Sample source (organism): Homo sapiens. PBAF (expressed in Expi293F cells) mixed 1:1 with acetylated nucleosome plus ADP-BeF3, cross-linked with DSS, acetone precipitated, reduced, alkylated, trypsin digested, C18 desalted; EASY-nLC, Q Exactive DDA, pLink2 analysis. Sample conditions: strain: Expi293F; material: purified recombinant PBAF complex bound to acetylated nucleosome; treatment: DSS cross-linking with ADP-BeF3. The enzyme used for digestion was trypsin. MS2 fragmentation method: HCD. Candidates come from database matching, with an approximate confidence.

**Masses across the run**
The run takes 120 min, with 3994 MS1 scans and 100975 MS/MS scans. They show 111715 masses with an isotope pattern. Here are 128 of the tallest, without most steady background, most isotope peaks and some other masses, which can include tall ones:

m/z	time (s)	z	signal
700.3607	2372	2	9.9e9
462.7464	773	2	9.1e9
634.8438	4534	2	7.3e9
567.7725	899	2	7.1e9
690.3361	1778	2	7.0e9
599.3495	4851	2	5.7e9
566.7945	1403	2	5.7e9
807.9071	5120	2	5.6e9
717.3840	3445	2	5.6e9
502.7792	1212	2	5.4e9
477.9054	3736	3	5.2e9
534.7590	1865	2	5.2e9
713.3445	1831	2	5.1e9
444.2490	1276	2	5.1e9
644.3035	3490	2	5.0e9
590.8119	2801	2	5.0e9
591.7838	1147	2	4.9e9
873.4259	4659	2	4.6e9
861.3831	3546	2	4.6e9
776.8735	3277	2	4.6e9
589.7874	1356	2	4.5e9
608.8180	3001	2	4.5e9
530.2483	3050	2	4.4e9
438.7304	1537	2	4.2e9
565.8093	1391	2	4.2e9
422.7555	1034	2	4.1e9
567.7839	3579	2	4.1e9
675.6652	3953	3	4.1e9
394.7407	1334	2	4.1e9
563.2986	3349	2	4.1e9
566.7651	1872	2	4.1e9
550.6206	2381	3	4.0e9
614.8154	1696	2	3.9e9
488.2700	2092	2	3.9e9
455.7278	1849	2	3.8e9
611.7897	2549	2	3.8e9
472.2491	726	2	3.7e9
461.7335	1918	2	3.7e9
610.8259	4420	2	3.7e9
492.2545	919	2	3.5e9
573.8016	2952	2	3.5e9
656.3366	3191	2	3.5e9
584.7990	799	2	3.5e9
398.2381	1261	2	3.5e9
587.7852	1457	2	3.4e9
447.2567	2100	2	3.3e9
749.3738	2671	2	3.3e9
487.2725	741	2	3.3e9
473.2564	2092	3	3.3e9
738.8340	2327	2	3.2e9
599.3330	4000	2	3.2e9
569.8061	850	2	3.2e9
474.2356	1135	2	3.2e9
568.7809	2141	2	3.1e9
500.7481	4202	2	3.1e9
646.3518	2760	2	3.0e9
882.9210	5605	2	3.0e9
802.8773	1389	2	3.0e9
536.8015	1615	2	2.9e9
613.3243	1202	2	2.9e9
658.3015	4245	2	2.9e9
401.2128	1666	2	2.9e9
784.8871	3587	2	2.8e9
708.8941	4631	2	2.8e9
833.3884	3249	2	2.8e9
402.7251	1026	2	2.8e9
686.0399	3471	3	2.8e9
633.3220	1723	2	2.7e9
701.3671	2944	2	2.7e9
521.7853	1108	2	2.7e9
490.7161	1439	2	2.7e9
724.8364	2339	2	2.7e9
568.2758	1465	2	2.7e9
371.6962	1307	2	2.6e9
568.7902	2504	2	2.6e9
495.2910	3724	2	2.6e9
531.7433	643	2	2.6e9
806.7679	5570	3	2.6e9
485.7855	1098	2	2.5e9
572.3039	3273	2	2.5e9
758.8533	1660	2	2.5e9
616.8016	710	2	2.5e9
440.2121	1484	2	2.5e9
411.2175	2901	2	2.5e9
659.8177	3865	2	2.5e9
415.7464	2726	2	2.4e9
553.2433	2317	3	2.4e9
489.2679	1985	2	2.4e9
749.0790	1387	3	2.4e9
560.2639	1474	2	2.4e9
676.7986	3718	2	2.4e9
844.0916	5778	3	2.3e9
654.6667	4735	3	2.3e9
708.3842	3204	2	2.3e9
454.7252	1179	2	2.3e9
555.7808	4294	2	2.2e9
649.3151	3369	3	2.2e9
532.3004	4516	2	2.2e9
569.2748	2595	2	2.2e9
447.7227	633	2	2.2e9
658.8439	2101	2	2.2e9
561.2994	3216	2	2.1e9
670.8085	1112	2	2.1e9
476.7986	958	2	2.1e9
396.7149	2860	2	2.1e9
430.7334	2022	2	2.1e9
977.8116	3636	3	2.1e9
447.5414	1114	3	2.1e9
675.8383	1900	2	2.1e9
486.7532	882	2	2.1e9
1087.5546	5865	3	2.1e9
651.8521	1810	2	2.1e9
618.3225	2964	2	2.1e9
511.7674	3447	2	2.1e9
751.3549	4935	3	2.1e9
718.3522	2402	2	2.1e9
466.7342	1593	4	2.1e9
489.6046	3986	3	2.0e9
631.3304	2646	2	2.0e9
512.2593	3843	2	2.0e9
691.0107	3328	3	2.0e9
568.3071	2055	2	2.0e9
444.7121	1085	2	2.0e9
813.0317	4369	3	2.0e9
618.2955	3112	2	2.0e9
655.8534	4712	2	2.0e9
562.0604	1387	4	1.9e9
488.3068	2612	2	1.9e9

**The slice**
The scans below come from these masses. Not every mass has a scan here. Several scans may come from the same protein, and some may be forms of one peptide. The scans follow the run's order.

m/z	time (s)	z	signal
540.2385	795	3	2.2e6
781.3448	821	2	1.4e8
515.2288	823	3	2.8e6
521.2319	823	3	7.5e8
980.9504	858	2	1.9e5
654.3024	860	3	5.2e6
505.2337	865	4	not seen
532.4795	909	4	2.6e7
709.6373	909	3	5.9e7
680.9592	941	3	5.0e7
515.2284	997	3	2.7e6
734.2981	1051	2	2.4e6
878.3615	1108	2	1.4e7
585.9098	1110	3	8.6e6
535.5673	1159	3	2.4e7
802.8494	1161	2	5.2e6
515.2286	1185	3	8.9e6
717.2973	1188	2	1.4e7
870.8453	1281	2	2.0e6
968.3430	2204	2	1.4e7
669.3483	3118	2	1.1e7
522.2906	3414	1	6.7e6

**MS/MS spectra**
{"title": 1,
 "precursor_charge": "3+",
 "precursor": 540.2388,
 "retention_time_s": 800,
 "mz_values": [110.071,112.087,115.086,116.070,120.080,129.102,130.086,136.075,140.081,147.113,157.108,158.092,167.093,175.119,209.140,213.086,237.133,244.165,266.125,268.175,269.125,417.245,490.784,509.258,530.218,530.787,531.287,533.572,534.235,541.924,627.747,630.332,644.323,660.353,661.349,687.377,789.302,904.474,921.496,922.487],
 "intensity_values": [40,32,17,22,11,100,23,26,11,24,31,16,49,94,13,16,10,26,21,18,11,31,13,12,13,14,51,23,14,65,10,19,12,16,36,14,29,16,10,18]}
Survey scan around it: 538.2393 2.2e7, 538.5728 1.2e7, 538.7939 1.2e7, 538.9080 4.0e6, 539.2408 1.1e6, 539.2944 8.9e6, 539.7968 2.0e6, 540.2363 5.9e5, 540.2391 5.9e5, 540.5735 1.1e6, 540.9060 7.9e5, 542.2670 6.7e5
Top candidate: EREDSGDAEAH[+57.0215]AFK, about even
Ion assignments: 110.071 imm. H; 112.087 imm. R-NH3; 120.080 imm. F; 129.102 y1-H2O; 130.086 y1-NH3; 147.113 y1; 269.125 b2-NH3; 530.218 b4; 534.235 parent-H2O^3+; 627.747 b11^2+; 630.332 y5; 789.302 b7

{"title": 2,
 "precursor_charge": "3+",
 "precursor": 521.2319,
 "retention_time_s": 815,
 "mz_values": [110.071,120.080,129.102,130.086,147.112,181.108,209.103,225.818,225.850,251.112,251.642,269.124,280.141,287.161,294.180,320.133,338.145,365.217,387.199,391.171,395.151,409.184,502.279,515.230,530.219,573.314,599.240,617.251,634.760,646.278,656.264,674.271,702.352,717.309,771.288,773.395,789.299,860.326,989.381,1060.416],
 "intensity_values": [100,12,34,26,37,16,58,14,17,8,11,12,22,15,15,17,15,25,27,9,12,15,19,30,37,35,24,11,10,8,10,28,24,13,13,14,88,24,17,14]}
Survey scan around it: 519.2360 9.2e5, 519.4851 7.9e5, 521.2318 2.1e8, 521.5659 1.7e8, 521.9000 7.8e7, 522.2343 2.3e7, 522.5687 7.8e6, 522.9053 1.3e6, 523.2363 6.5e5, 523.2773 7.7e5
Top candidate: EREDSGDAEAHAFK, almost certain
Ion assignments: 110.071 imm. H; 120.080 imm. F; 129.102 y1-H2O; 130.086 y1-NH3; 147.112 y1; 181.108 int AH-CO; 209.103 int AH; 251.642 y4^2+; 269.124 b2-NH3; 280.141 int AHA; 287.161 y5^2+; 294.180 y2; 320.133 int EAH-H2O; 338.145 int EAH; 365.217 y3; 387.199 y7^2+; 395.151 b7^2+; 409.184 int AEAH; 502.279 y4; 515.230 parent-H2O^3+; 530.219 b4; 573.314 y5; 599.240 b11^2+; 617.251 b5; 634.760 b12^2+; 646.278 a6; 656.264 b6-H2O; 674.271 b6; 702.352 y6; 771.288 b7-H2O; 773.395 y7; 789.299 b7; 860.326 b8; 989.381 b9; 1060.416 b10

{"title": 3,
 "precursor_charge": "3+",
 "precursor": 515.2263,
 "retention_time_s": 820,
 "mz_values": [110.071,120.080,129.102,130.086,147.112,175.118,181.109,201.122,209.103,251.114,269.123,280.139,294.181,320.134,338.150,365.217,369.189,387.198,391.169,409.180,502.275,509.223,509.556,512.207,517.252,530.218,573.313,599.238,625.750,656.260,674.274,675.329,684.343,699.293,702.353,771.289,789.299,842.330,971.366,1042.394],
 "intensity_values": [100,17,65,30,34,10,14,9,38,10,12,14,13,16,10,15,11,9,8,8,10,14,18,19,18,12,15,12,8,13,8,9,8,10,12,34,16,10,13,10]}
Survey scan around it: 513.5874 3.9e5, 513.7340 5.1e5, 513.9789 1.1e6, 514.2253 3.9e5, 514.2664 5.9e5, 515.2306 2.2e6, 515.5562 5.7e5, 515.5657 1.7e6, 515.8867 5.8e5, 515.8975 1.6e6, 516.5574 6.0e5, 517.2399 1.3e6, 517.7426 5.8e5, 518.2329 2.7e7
Top candidate: not identified

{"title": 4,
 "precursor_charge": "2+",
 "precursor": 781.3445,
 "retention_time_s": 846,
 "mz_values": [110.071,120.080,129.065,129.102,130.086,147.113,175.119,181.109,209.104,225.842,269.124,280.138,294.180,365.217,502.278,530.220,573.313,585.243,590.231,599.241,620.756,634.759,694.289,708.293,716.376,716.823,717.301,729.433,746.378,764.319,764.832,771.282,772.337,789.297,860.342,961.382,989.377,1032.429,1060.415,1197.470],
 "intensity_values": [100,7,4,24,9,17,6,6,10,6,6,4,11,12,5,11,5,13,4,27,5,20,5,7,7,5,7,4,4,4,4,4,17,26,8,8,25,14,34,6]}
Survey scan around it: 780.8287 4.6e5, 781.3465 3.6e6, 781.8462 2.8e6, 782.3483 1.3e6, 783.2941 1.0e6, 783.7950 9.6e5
Same neutral mass as scan 2, in a different charge state. The peaks in common include that scan's b10, b11^2+, b12^2+, y1, y2, y3, y4 and y5.
Top candidate: EREDSGDAEAHAFK, almost certain
Ion assignments: 110.071 imm. H; 120.080 imm. F; 129.102 y1-H2O; 130.086 y1-NH3; 147.113 y1; 181.109 int AH-CO; 209.104 int AH; 269.124 b2-NH3; 280.138 int AHA; 294.180 y2; 365.217 y3; 502.278 y4; 530.220 b4; 573.313 y5; 590.231 b11-H2O^2+; 599.241 b11^2+; 634.759 b12^2+; 708.293 b13^2+; 716.823 y13^2+; 771.282 b7-H2O; 772.337 parent-H2O^2+; 789.297 b7; 860.342 b8; 961.382 a9; 989.377 b9; 1060.415 b10; 1197.470 b11

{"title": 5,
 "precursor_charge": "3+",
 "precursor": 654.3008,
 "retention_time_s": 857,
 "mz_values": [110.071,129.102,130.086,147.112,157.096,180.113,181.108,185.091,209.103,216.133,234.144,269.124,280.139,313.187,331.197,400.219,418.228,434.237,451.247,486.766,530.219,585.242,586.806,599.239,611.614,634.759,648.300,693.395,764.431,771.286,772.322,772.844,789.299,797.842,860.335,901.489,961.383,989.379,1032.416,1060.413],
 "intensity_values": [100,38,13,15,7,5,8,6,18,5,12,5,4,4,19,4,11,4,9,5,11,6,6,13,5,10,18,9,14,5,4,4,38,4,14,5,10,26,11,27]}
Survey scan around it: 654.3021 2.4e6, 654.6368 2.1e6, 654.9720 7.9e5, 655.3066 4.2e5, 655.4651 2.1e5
Compared with scan 4, this peptide measures about 399.21 Da heavier. The peaks in common include that scan's b4, b7, b8, b9, b10, b11^2+, b12^2+ and y1. Shifted by that mass: scan 4's y2 to 693.395 (y6 here), y3 to 764.431 (y7 here), y4 to 901.489 (y8 here).
Top candidate: EREDSGDAEAHAFKSPSK, almost certain
Ion assignments: 110.071 imm. H; 129.102 y1-H2O; 130.086 y1-NH3; 147.112 y1; 157.096 y3-H2O^2+; 181.108 int AH-CO; 185.091 int SP; 209.103 int AH; 216.133 y2-H2O; 234.144 y2; 269.124 b2-NH3; 280.139 int AHA; 313.187 y3-H2O; 331.197 y3; 400.219 y4-H2O; 418.228 y4; 434.237 int AFKS; 451.247 y8^2+; 486.766 y9^2+; 530.219 b4; 586.806 y11^2+; 599.239 b11^2+; 634.759 b12^2+; 648.300 parent-H2O^3+; 693.395 y6; 764.431 y7; 771.286 b7-H2O; 789.299 b7; 860.335 b8; 901.489 y8; 961.383 a9; 989.379 b9; 1032.416 a10; 1060.413 b10

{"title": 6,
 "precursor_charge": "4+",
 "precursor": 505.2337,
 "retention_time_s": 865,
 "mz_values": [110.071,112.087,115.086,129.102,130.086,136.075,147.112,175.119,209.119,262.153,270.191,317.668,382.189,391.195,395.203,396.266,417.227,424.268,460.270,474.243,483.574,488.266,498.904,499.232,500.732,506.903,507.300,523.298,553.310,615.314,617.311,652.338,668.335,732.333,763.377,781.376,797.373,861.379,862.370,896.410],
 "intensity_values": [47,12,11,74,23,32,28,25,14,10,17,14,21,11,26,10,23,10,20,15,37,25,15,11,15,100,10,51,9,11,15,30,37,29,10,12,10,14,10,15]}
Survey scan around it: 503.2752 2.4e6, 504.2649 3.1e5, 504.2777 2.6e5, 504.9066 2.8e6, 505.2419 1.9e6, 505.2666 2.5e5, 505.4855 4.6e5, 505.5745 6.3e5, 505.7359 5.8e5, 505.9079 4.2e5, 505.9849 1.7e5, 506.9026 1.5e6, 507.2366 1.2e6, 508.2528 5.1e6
Top candidate: EREDSGDAEAHAFK[+57.0215]SPSK, less likely; or EREDSGDAEAH[+57.0215]AFKSPSK, less likely
Ion assignments (top candidate): 110.071 imm. H; 112.087 imm. R-NH3; 129.102 y1-H2O; 130.086 y1-NH3; 147.112 y1; 500.732 parent-H2O^4+; 615.314 y11^2+

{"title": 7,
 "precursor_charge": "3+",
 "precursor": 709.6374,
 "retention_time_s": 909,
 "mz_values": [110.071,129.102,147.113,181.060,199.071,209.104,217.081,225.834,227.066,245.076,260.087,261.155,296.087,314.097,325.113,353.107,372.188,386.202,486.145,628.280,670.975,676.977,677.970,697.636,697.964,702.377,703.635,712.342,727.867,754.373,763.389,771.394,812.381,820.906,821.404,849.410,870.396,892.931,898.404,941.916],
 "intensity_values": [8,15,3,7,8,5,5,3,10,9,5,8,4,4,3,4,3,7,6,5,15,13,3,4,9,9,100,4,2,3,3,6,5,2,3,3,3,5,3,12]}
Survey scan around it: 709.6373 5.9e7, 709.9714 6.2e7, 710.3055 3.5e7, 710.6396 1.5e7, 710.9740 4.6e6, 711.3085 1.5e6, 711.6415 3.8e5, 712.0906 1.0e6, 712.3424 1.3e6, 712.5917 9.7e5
Top candidate: EDSGDAEAHAFKS[+79.9663]PSKENK, almost certain
Ion assignments: 110.071 imm. H; 129.102 y1-H2O; 147.113 y1; 209.104 int AH; 217.081 a2; 227.066 b2-H2O; 245.076 b2; 260.087 int DSG; 261.155 y2; 314.097 b3-H2O; 372.188 y3-H2O; 386.202 y7-H3PO4^2+; 486.145 b5-H2O; 628.280 y17^3+; 676.977 parent-H3PO4^3+; 702.377 y6; 703.635 parent-H2O^3+; 712.342 y12^2+; 727.867 y13-H3PO4^2+; 763.389 y14-H3PO4^2+; 771.394 y7-H3PO4; 812.381 y14^2+; 820.906 y15-H3PO4^2+; 821.404 y15-H3PO4^2+ iso1; 849.410 y16-H3PO4^2+; 892.931 y17-H3PO4^2+; 898.404 y16^2+; 941.916 y17^2+

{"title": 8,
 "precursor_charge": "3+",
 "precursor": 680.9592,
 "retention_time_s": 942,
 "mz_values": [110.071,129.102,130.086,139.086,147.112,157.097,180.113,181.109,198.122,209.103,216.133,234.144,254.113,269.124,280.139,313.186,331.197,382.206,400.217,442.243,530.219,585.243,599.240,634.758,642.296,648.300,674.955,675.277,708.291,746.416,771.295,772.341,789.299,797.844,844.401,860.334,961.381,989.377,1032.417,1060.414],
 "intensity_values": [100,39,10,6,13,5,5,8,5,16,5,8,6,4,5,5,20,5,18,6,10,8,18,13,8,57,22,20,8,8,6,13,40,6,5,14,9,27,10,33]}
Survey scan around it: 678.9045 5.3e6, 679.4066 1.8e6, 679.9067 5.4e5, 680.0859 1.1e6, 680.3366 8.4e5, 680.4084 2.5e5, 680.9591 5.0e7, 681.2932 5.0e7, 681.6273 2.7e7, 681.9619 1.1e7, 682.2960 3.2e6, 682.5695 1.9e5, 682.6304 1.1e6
Compared with scan 5, the neutral mass is about 79.98 Da heavier. Shared peaks include that scan's b8, b9, b10, b11^2+, b12^2+, y1, y2 and y3. Moved by the same mass: that scan's y7 to 844.401.
Top candidate: EREDSGDAEAHAFKS[+79.9663]PSK, almost certain
Ion assignments: 110.071 imm. H; 129.102 y1-H2O; 130.086 y1-NH3; 147.112 y1; 157.097 y3-H2O^2+; 181.109 int AH-CO; 209.103 int AH; 216.133 y2-H2O; 234.144 y2; 269.124 b2-NH3; 280.139 int AHA; 313.186 y3-H2O; 331.197 y3; 400.217 y4-H3PO4; 442.243 y8-H3PO4^2+; 530.219 b4; 599.240 b11^2+; 634.758 b12^2+; 648.300 parent-H3PO4^3+; 674.955 parent-H2O^3+; 675.277 parent-NH3^3+; 708.291 b13^2+; 746.416 y7-H3PO4; 771.295 b7-H2O; 772.341 b14^2+; 789.299 b7; 844.401 y7; 860.334 b8; 961.381 a9; 989.377 b9; 1032.417 a10; 1060.414 b10

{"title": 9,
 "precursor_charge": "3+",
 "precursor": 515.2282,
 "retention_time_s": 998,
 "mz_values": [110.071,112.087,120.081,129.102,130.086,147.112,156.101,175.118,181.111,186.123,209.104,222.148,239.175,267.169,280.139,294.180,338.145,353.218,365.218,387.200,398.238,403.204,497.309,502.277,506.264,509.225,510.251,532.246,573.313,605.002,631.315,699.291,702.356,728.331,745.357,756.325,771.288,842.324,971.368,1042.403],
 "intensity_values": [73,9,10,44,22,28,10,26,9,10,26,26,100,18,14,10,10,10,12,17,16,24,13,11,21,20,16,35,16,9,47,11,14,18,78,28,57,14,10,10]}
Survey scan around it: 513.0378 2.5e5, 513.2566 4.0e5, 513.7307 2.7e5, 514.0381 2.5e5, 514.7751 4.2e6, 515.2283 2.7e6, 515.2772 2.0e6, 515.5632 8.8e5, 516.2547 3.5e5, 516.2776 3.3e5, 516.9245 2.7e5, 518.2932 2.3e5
Top candidate: EREDSGD[-18.0106]AEAHAFK, less likely; or ERED[-18.0106]SGDAEAHAFK, less likely; or EREDS[-18.0106]GDAEAHAFK, less likely; or E[-18.0106]REDSGDAEAHAFK, less likely
Ion assignments (top candidate): 110.071 imm. H; 112.087 imm. R-NH3; 120.081 imm. F; 129.102 y1-H2O; 130.086 y1-NH3; 147.112 y1; 280.139 int AHA; 294.180 y2; 338.145 int EAH; 365.218 y3; 387.200 y7^2+; 502.277 y4; 509.225 parent-H2O^3+; 573.313 y5; 699.291 b13^2+; 702.356 y6; 771.288 b7; 842.324 b8; 971.368 b9; 1042.403 b10

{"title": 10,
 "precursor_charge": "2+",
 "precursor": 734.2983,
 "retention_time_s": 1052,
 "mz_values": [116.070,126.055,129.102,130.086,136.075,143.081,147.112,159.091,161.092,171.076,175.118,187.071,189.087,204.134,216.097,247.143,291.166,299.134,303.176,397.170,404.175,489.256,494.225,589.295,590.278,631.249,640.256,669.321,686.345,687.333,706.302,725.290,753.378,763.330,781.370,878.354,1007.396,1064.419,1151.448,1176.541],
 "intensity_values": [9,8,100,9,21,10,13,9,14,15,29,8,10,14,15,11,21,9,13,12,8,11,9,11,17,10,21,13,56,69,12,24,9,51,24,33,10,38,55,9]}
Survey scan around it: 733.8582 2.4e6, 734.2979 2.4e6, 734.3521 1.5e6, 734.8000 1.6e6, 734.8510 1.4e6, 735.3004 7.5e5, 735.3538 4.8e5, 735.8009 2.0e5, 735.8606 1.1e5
Top candidate: TSQSGEDGGC[+57.0215]WQR, almost certain
Ion assignments: 159.091 imm. W; 161.092 a2; 171.076 b2-H2O; 175.118 y1; 187.071 int GE; 189.087 b2; 216.097 int SQ; 299.134 b3-H2O; 303.176 y2; 404.175 b4; 489.256 y3; 631.249 y11-H2O^2+; 640.256 y11^2+; 706.302 y5; 725.290 parent-H2O^2+; 763.330 y6; 878.354 y7; 1007.396 y8; 1064.419 y9; 1151.448 y10

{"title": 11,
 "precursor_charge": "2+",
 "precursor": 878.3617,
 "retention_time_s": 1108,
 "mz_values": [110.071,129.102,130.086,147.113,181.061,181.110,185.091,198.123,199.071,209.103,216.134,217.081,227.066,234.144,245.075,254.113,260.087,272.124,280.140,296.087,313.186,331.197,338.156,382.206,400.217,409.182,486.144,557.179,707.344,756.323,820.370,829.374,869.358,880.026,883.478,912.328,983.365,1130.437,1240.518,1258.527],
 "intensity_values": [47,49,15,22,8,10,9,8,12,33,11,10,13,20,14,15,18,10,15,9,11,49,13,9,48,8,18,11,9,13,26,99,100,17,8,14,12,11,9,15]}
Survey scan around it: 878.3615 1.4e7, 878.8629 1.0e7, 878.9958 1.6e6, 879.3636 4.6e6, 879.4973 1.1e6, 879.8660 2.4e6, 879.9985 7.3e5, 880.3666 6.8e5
Against scan 8, the neutral mass is about 285.15 Da lighter. Recurring here: that scan's y1, y2 and y3. Moved by the same mass: that scan's b4 to 245.075 (b2 here).
Top candidate: EDSGDAEAHAFKS[+79.9663]PSK, almost certain
Ion assignments: 110.071 imm. H; 129.102 y1-H2O; 130.086 y1-NH3; 147.113 y1; 185.091 int PS; 209.103 int AH; 216.134 y2-H2O; 217.081 a2; 227.066 b2-H2O; 234.144 y2; 245.075 b2; 254.113 int AEA-H2O; 260.087 int DSG; 272.124 int AEA; 280.140 int AHA; 313.186 y3-H2O; 331.197 y3; 400.217 y4-H3PO4; 409.182 int AEAH; 486.144 b5-H2O; 557.179 b6-H2O; 707.344 y14-H3PO4^2+; 756.323 y14^2+; 829.374 parent-H3PO4^2+; 869.358 parent-H2O^2+; 883.478 y8-H3PO4; 912.328 b9; 983.365 b10; 1130.437 b11; 1240.518 b12-H2O; 1258.527 b12

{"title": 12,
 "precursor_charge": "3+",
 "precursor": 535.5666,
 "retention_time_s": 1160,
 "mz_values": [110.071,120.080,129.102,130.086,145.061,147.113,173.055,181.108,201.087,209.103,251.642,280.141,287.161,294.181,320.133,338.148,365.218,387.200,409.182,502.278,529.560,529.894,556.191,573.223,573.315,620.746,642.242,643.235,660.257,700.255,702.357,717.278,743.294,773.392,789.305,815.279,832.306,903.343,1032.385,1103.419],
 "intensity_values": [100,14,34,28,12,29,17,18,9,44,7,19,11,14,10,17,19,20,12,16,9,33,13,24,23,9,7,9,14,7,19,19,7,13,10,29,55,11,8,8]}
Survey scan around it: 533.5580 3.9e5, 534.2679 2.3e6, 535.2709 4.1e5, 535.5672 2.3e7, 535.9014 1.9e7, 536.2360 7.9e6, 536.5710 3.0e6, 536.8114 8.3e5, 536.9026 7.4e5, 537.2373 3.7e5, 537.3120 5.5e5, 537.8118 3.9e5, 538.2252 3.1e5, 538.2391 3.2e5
Compared with scan 4, the neutral mass is about 43.00 Da heavier. The peaks in common include scan 4's y1, y2, y3, y4 and y5. Shifted by that mass: that scan's b4 to 573.223, b7 to 832.306, b8 to 903.343, b9 to 1032.385, b10 to 1103.419.
Top candidate: [+43.0058]-EREDSGDAEAHAFK, highly likely
Ion assignments: 110.071 imm. H; 120.080 imm. F; 129.102 y1-H2O; 130.086 y1-NH3; 145.061 a1; 147.113 y1; 173.055 b1; 181.108 int AH-CO; 201.087 int AE; 209.103 int AH; 251.642 y4^2+; 280.141 int AHA; 287.161 y5^2+; 294.181 y2; 320.133 int EAH-H2O; 338.148 int EAH; 365.218 y3; 387.200 y7^2+; 409.182 int AEAH; 502.278 y4; 529.560 parent-H2O^3+; 529.894 parent-NH3^3+; 573.223 b4; 573.315 y5; 620.746 b11^2+; 642.242 b5-H2O; 643.235 b5-NH3; 660.257 b5; 700.255 b6-NH3; 702.357 y6; 717.278 b6; 773.392 y7; 815.279 b7-NH3; 832.306 b7; 903.343 b8; 1032.385 b9; 1103.419 b10

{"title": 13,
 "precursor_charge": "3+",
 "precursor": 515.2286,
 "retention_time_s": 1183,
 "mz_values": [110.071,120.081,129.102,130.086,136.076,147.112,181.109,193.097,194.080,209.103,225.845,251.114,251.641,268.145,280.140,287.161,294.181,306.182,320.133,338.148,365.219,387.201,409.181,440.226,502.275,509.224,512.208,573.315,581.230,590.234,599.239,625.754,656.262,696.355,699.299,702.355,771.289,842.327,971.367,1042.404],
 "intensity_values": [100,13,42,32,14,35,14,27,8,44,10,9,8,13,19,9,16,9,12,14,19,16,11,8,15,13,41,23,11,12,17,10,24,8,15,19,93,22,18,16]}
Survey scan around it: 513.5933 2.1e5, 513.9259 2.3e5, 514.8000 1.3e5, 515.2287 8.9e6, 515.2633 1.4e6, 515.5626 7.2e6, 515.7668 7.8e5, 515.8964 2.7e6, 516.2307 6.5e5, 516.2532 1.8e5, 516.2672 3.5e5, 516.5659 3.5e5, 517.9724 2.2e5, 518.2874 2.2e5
Compared with scan 2, the neutral mass is about 18.01 Da lighter. Shared peaks include scan 2's y2, y3, y4, y4^2+, y5, y5^2+, y6 and y7^2+. Shifted by that mass: scan 2's b4 to 512.208, b5 to 599.239, b6 to 656.262, b7 to 771.289, b8 to 842.327.
Top candidate: [-18.0106]-EREDSGDAEAHAFK, more likely than not
Ion assignments: 110.071 imm. H; 120.081 imm. F; 129.102 y1-H2O; 130.086 y1-NH3; 147.112 y1; 181.109 int AH-CO; 209.103 int AH; 251.114 b2-NH3; 251.641 y4^2+; 280.140 int AHA; 287.161 y5^2+; 294.181 y2; 365.219 y3; 387.201 y7^2+; 409.181 int AEAH; 502.275 y4; 509.224 parent-H2O^3+; 512.208 b4; 573.315 y5; 581.230 b5-H2O; 590.234 b11^2+; 599.239 b5; 625.754 b12^2+; 656.262 b6; 702.355 y6; 771.289 b7; 842.327 b8; 971.367 b9; 1042.404 b10

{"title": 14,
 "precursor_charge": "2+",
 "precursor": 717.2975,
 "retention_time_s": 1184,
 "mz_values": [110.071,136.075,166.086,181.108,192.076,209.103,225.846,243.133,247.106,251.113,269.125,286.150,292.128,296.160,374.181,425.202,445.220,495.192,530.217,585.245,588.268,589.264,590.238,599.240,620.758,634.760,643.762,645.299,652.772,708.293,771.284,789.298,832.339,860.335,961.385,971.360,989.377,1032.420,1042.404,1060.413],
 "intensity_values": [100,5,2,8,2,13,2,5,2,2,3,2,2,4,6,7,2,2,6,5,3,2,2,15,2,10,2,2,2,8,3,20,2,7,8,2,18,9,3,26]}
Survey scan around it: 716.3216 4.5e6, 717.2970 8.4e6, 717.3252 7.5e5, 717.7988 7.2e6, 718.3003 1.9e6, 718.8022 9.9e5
Against scan 2, this peptide measures about 128.09 Da lighter. The peaks in common include scan 2's b4, b7, b8, b9, b10, b11^2+ and b12^2+. Shifted by that mass: scan 2's y2 to 166.086 (y1 here), y4 to 374.181 (y3 here), y5 to 445.220 (y4 here), y7 to 645.299 (y6 here).
Top candidate: EREDSGDAEAHAF, almost certain
Ion assignments: 110.071 imm. H; 166.086 y1; 181.108 int AH-CO; 209.103 int AH; 269.125 b2-NH3; 286.150 b2; 374.181 y3; 445.220 y4; 495.192 b9^2+; 530.217 b4; 590.238 b11-H2O^2+; 599.240 b11^2+; 634.760 b12^2+; 645.299 y6; 652.772 y12^2+; 708.293 parent-H2O^2+; 771.284 b7-H2O; 789.298 b7; 832.339 a8; 860.335 b8; 961.385 a9; 971.360 b9-H2O; 989.377 b9; 1032.420 a10; 1042.404 b10-H2O; 1060.413 b10

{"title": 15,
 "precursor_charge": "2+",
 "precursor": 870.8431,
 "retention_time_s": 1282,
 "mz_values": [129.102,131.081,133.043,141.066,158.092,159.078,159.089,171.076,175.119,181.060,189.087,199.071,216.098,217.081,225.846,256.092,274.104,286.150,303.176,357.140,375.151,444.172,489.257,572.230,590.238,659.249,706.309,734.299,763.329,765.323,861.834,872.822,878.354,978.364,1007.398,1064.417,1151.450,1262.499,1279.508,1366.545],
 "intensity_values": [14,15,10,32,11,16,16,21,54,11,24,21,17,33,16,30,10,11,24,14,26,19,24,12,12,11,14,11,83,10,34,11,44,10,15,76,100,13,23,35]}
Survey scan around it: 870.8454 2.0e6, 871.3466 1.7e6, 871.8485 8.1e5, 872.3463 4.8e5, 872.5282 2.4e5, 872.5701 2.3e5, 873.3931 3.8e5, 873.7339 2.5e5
Relative to scan 10, the neutral mass is about 273.09 Da heavier. Shared peaks include scan 10's y2, y3, y5, y6, y7, y8, y9 and y10.
Top candidate: GTDTSQSGEDGGC[+57.0215]WQR, almost certain
Ion assignments: 131.081 a2; 133.043 imm. C(cam); 141.066 b2-H2O; 158.092 y1-NH3; 159.078 b2; 159.089 imm. W; 171.076 int TS-H2O; 175.119 y1; 189.087 int TS; 199.071 int TD-H2O; 216.098 int SQ; 217.081 int TD; 256.092 b3-H2O; 274.104 b3; 286.150 y2-NH3; 303.176 y2; 357.140 b4-H2O; 375.151 b4; 444.172 b5-H2O; 489.257 y3; 572.230 b6-H2O; 590.238 b6; 706.309 y5; 734.299 b8; 763.329 y6; 861.834 parent-H2O^2+; 878.354 y7; 978.364 b10; 1007.398 y8; 1064.417 y9; 1151.450 y10; 1279.508 y11; 1366.545 y12

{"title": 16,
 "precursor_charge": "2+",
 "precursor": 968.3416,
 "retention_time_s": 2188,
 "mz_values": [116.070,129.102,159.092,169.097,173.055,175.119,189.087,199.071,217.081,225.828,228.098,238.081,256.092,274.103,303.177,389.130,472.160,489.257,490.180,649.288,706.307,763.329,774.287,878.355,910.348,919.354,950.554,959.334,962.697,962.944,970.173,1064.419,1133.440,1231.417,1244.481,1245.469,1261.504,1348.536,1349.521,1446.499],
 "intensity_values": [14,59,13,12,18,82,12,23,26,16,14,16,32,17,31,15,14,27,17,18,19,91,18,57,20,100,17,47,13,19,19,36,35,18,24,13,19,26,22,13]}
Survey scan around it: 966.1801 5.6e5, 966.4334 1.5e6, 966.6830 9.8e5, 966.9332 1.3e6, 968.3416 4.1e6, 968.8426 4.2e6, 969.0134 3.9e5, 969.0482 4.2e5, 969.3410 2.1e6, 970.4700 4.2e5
Relative to scan 15, the neutral mass is about 195.00 Da heavier. Shared peaks include scan 15's y1, y2, y3, y5, y6, y7 and y9.
Top candidate: DGTDTSQS[+79.9663]GEDGGC[+57.0215]WQR, almost certain
Ion assignments: 159.092 imm. W; 173.055 b2; 175.119 y1; 189.087 int TS; 199.071 int TD-H2O; 217.081 int TD; 256.092 b3-H2O; 274.103 b3; 303.177 y2; 389.130 b4; 489.257 y3; 490.180 b5; 649.288 y4; 706.307 y5; 763.329 y6; 774.287 y13^2+; 878.355 y7; 919.354 parent-H3PO4^2+; 959.334 parent-H2O^2+; 1064.419 y9; 1133.440 y10-H3PO4; 1231.417 y10; 1261.504 y11-H3PO4; 1348.536 y12-H3PO4; 1446.499 y12

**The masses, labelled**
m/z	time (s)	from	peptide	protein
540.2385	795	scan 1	EREDSGDAEAH[+57.0215]AFK (only a guess)	BRD7, if the peptide is right
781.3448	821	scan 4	EREDSGDAEAHAFK	BRD7
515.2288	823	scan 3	unassigned	-
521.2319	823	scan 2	EREDSGDAEAHAFK	BRD7
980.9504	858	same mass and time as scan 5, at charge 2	EREDSGDAEAHAFKSPSK	BRD7
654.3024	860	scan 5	EREDSGDAEAHAFKSPSK	BRD7
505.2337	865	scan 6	EREDSGDAEAHAFK[+57.0215]SPSK (only a guess)	BRD7, if the peptide is right
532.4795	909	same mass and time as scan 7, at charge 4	EDSGDAEAHAFKS[+79.9663]PSKENK	BRD7
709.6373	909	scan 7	EDSGDAEAHAFKS[+79.9663]PSKENK	BRD7
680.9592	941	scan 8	EREDSGDAEAHAFKS[+79.9663]PSK	BRD7
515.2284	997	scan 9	EREDSGD[-18.0106]AEAHAFK (only a guess)	BRD7, if the peptide is right
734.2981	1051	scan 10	TSQSGEDGGC[+57.0215]WQR	BRD7
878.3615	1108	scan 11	EDSGDAEAHAFKS[+79.9663]PSK	BRD7
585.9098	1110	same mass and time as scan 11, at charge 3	EDSGDAEAHAFKS[+79.9663]PSK	BRD7
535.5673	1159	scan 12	[+43.0058]-EREDSGDAEAHAFK	BRD7
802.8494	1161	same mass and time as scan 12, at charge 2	[+43.0058]-EREDSGDAEAHAFK	BRD7
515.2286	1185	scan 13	[-18.0106]-EREDSGDAEAHAFK (uncertain)	BRD7, if the peptide is right
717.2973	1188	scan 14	EREDSGDAEAHAF	BRD7
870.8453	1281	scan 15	GTDTSQSGEDGGC[+57.0215]WQR	BRD7
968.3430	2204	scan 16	DGTDTSQS[+79.9663]GEDGGC[+57.0215]WQR	BRD7
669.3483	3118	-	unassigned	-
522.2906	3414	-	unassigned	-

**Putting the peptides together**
- Scans 2, 4, 5, 7, 8, 10, 11, 12, 14, 15 and 16: 8 peptides of Bromodomain-containing protein 7 (BRD7, Q9NPI1). These scans cover residues 258-295 of its 651 residues. Scans 1, 6, 9 and 13 may belong here too.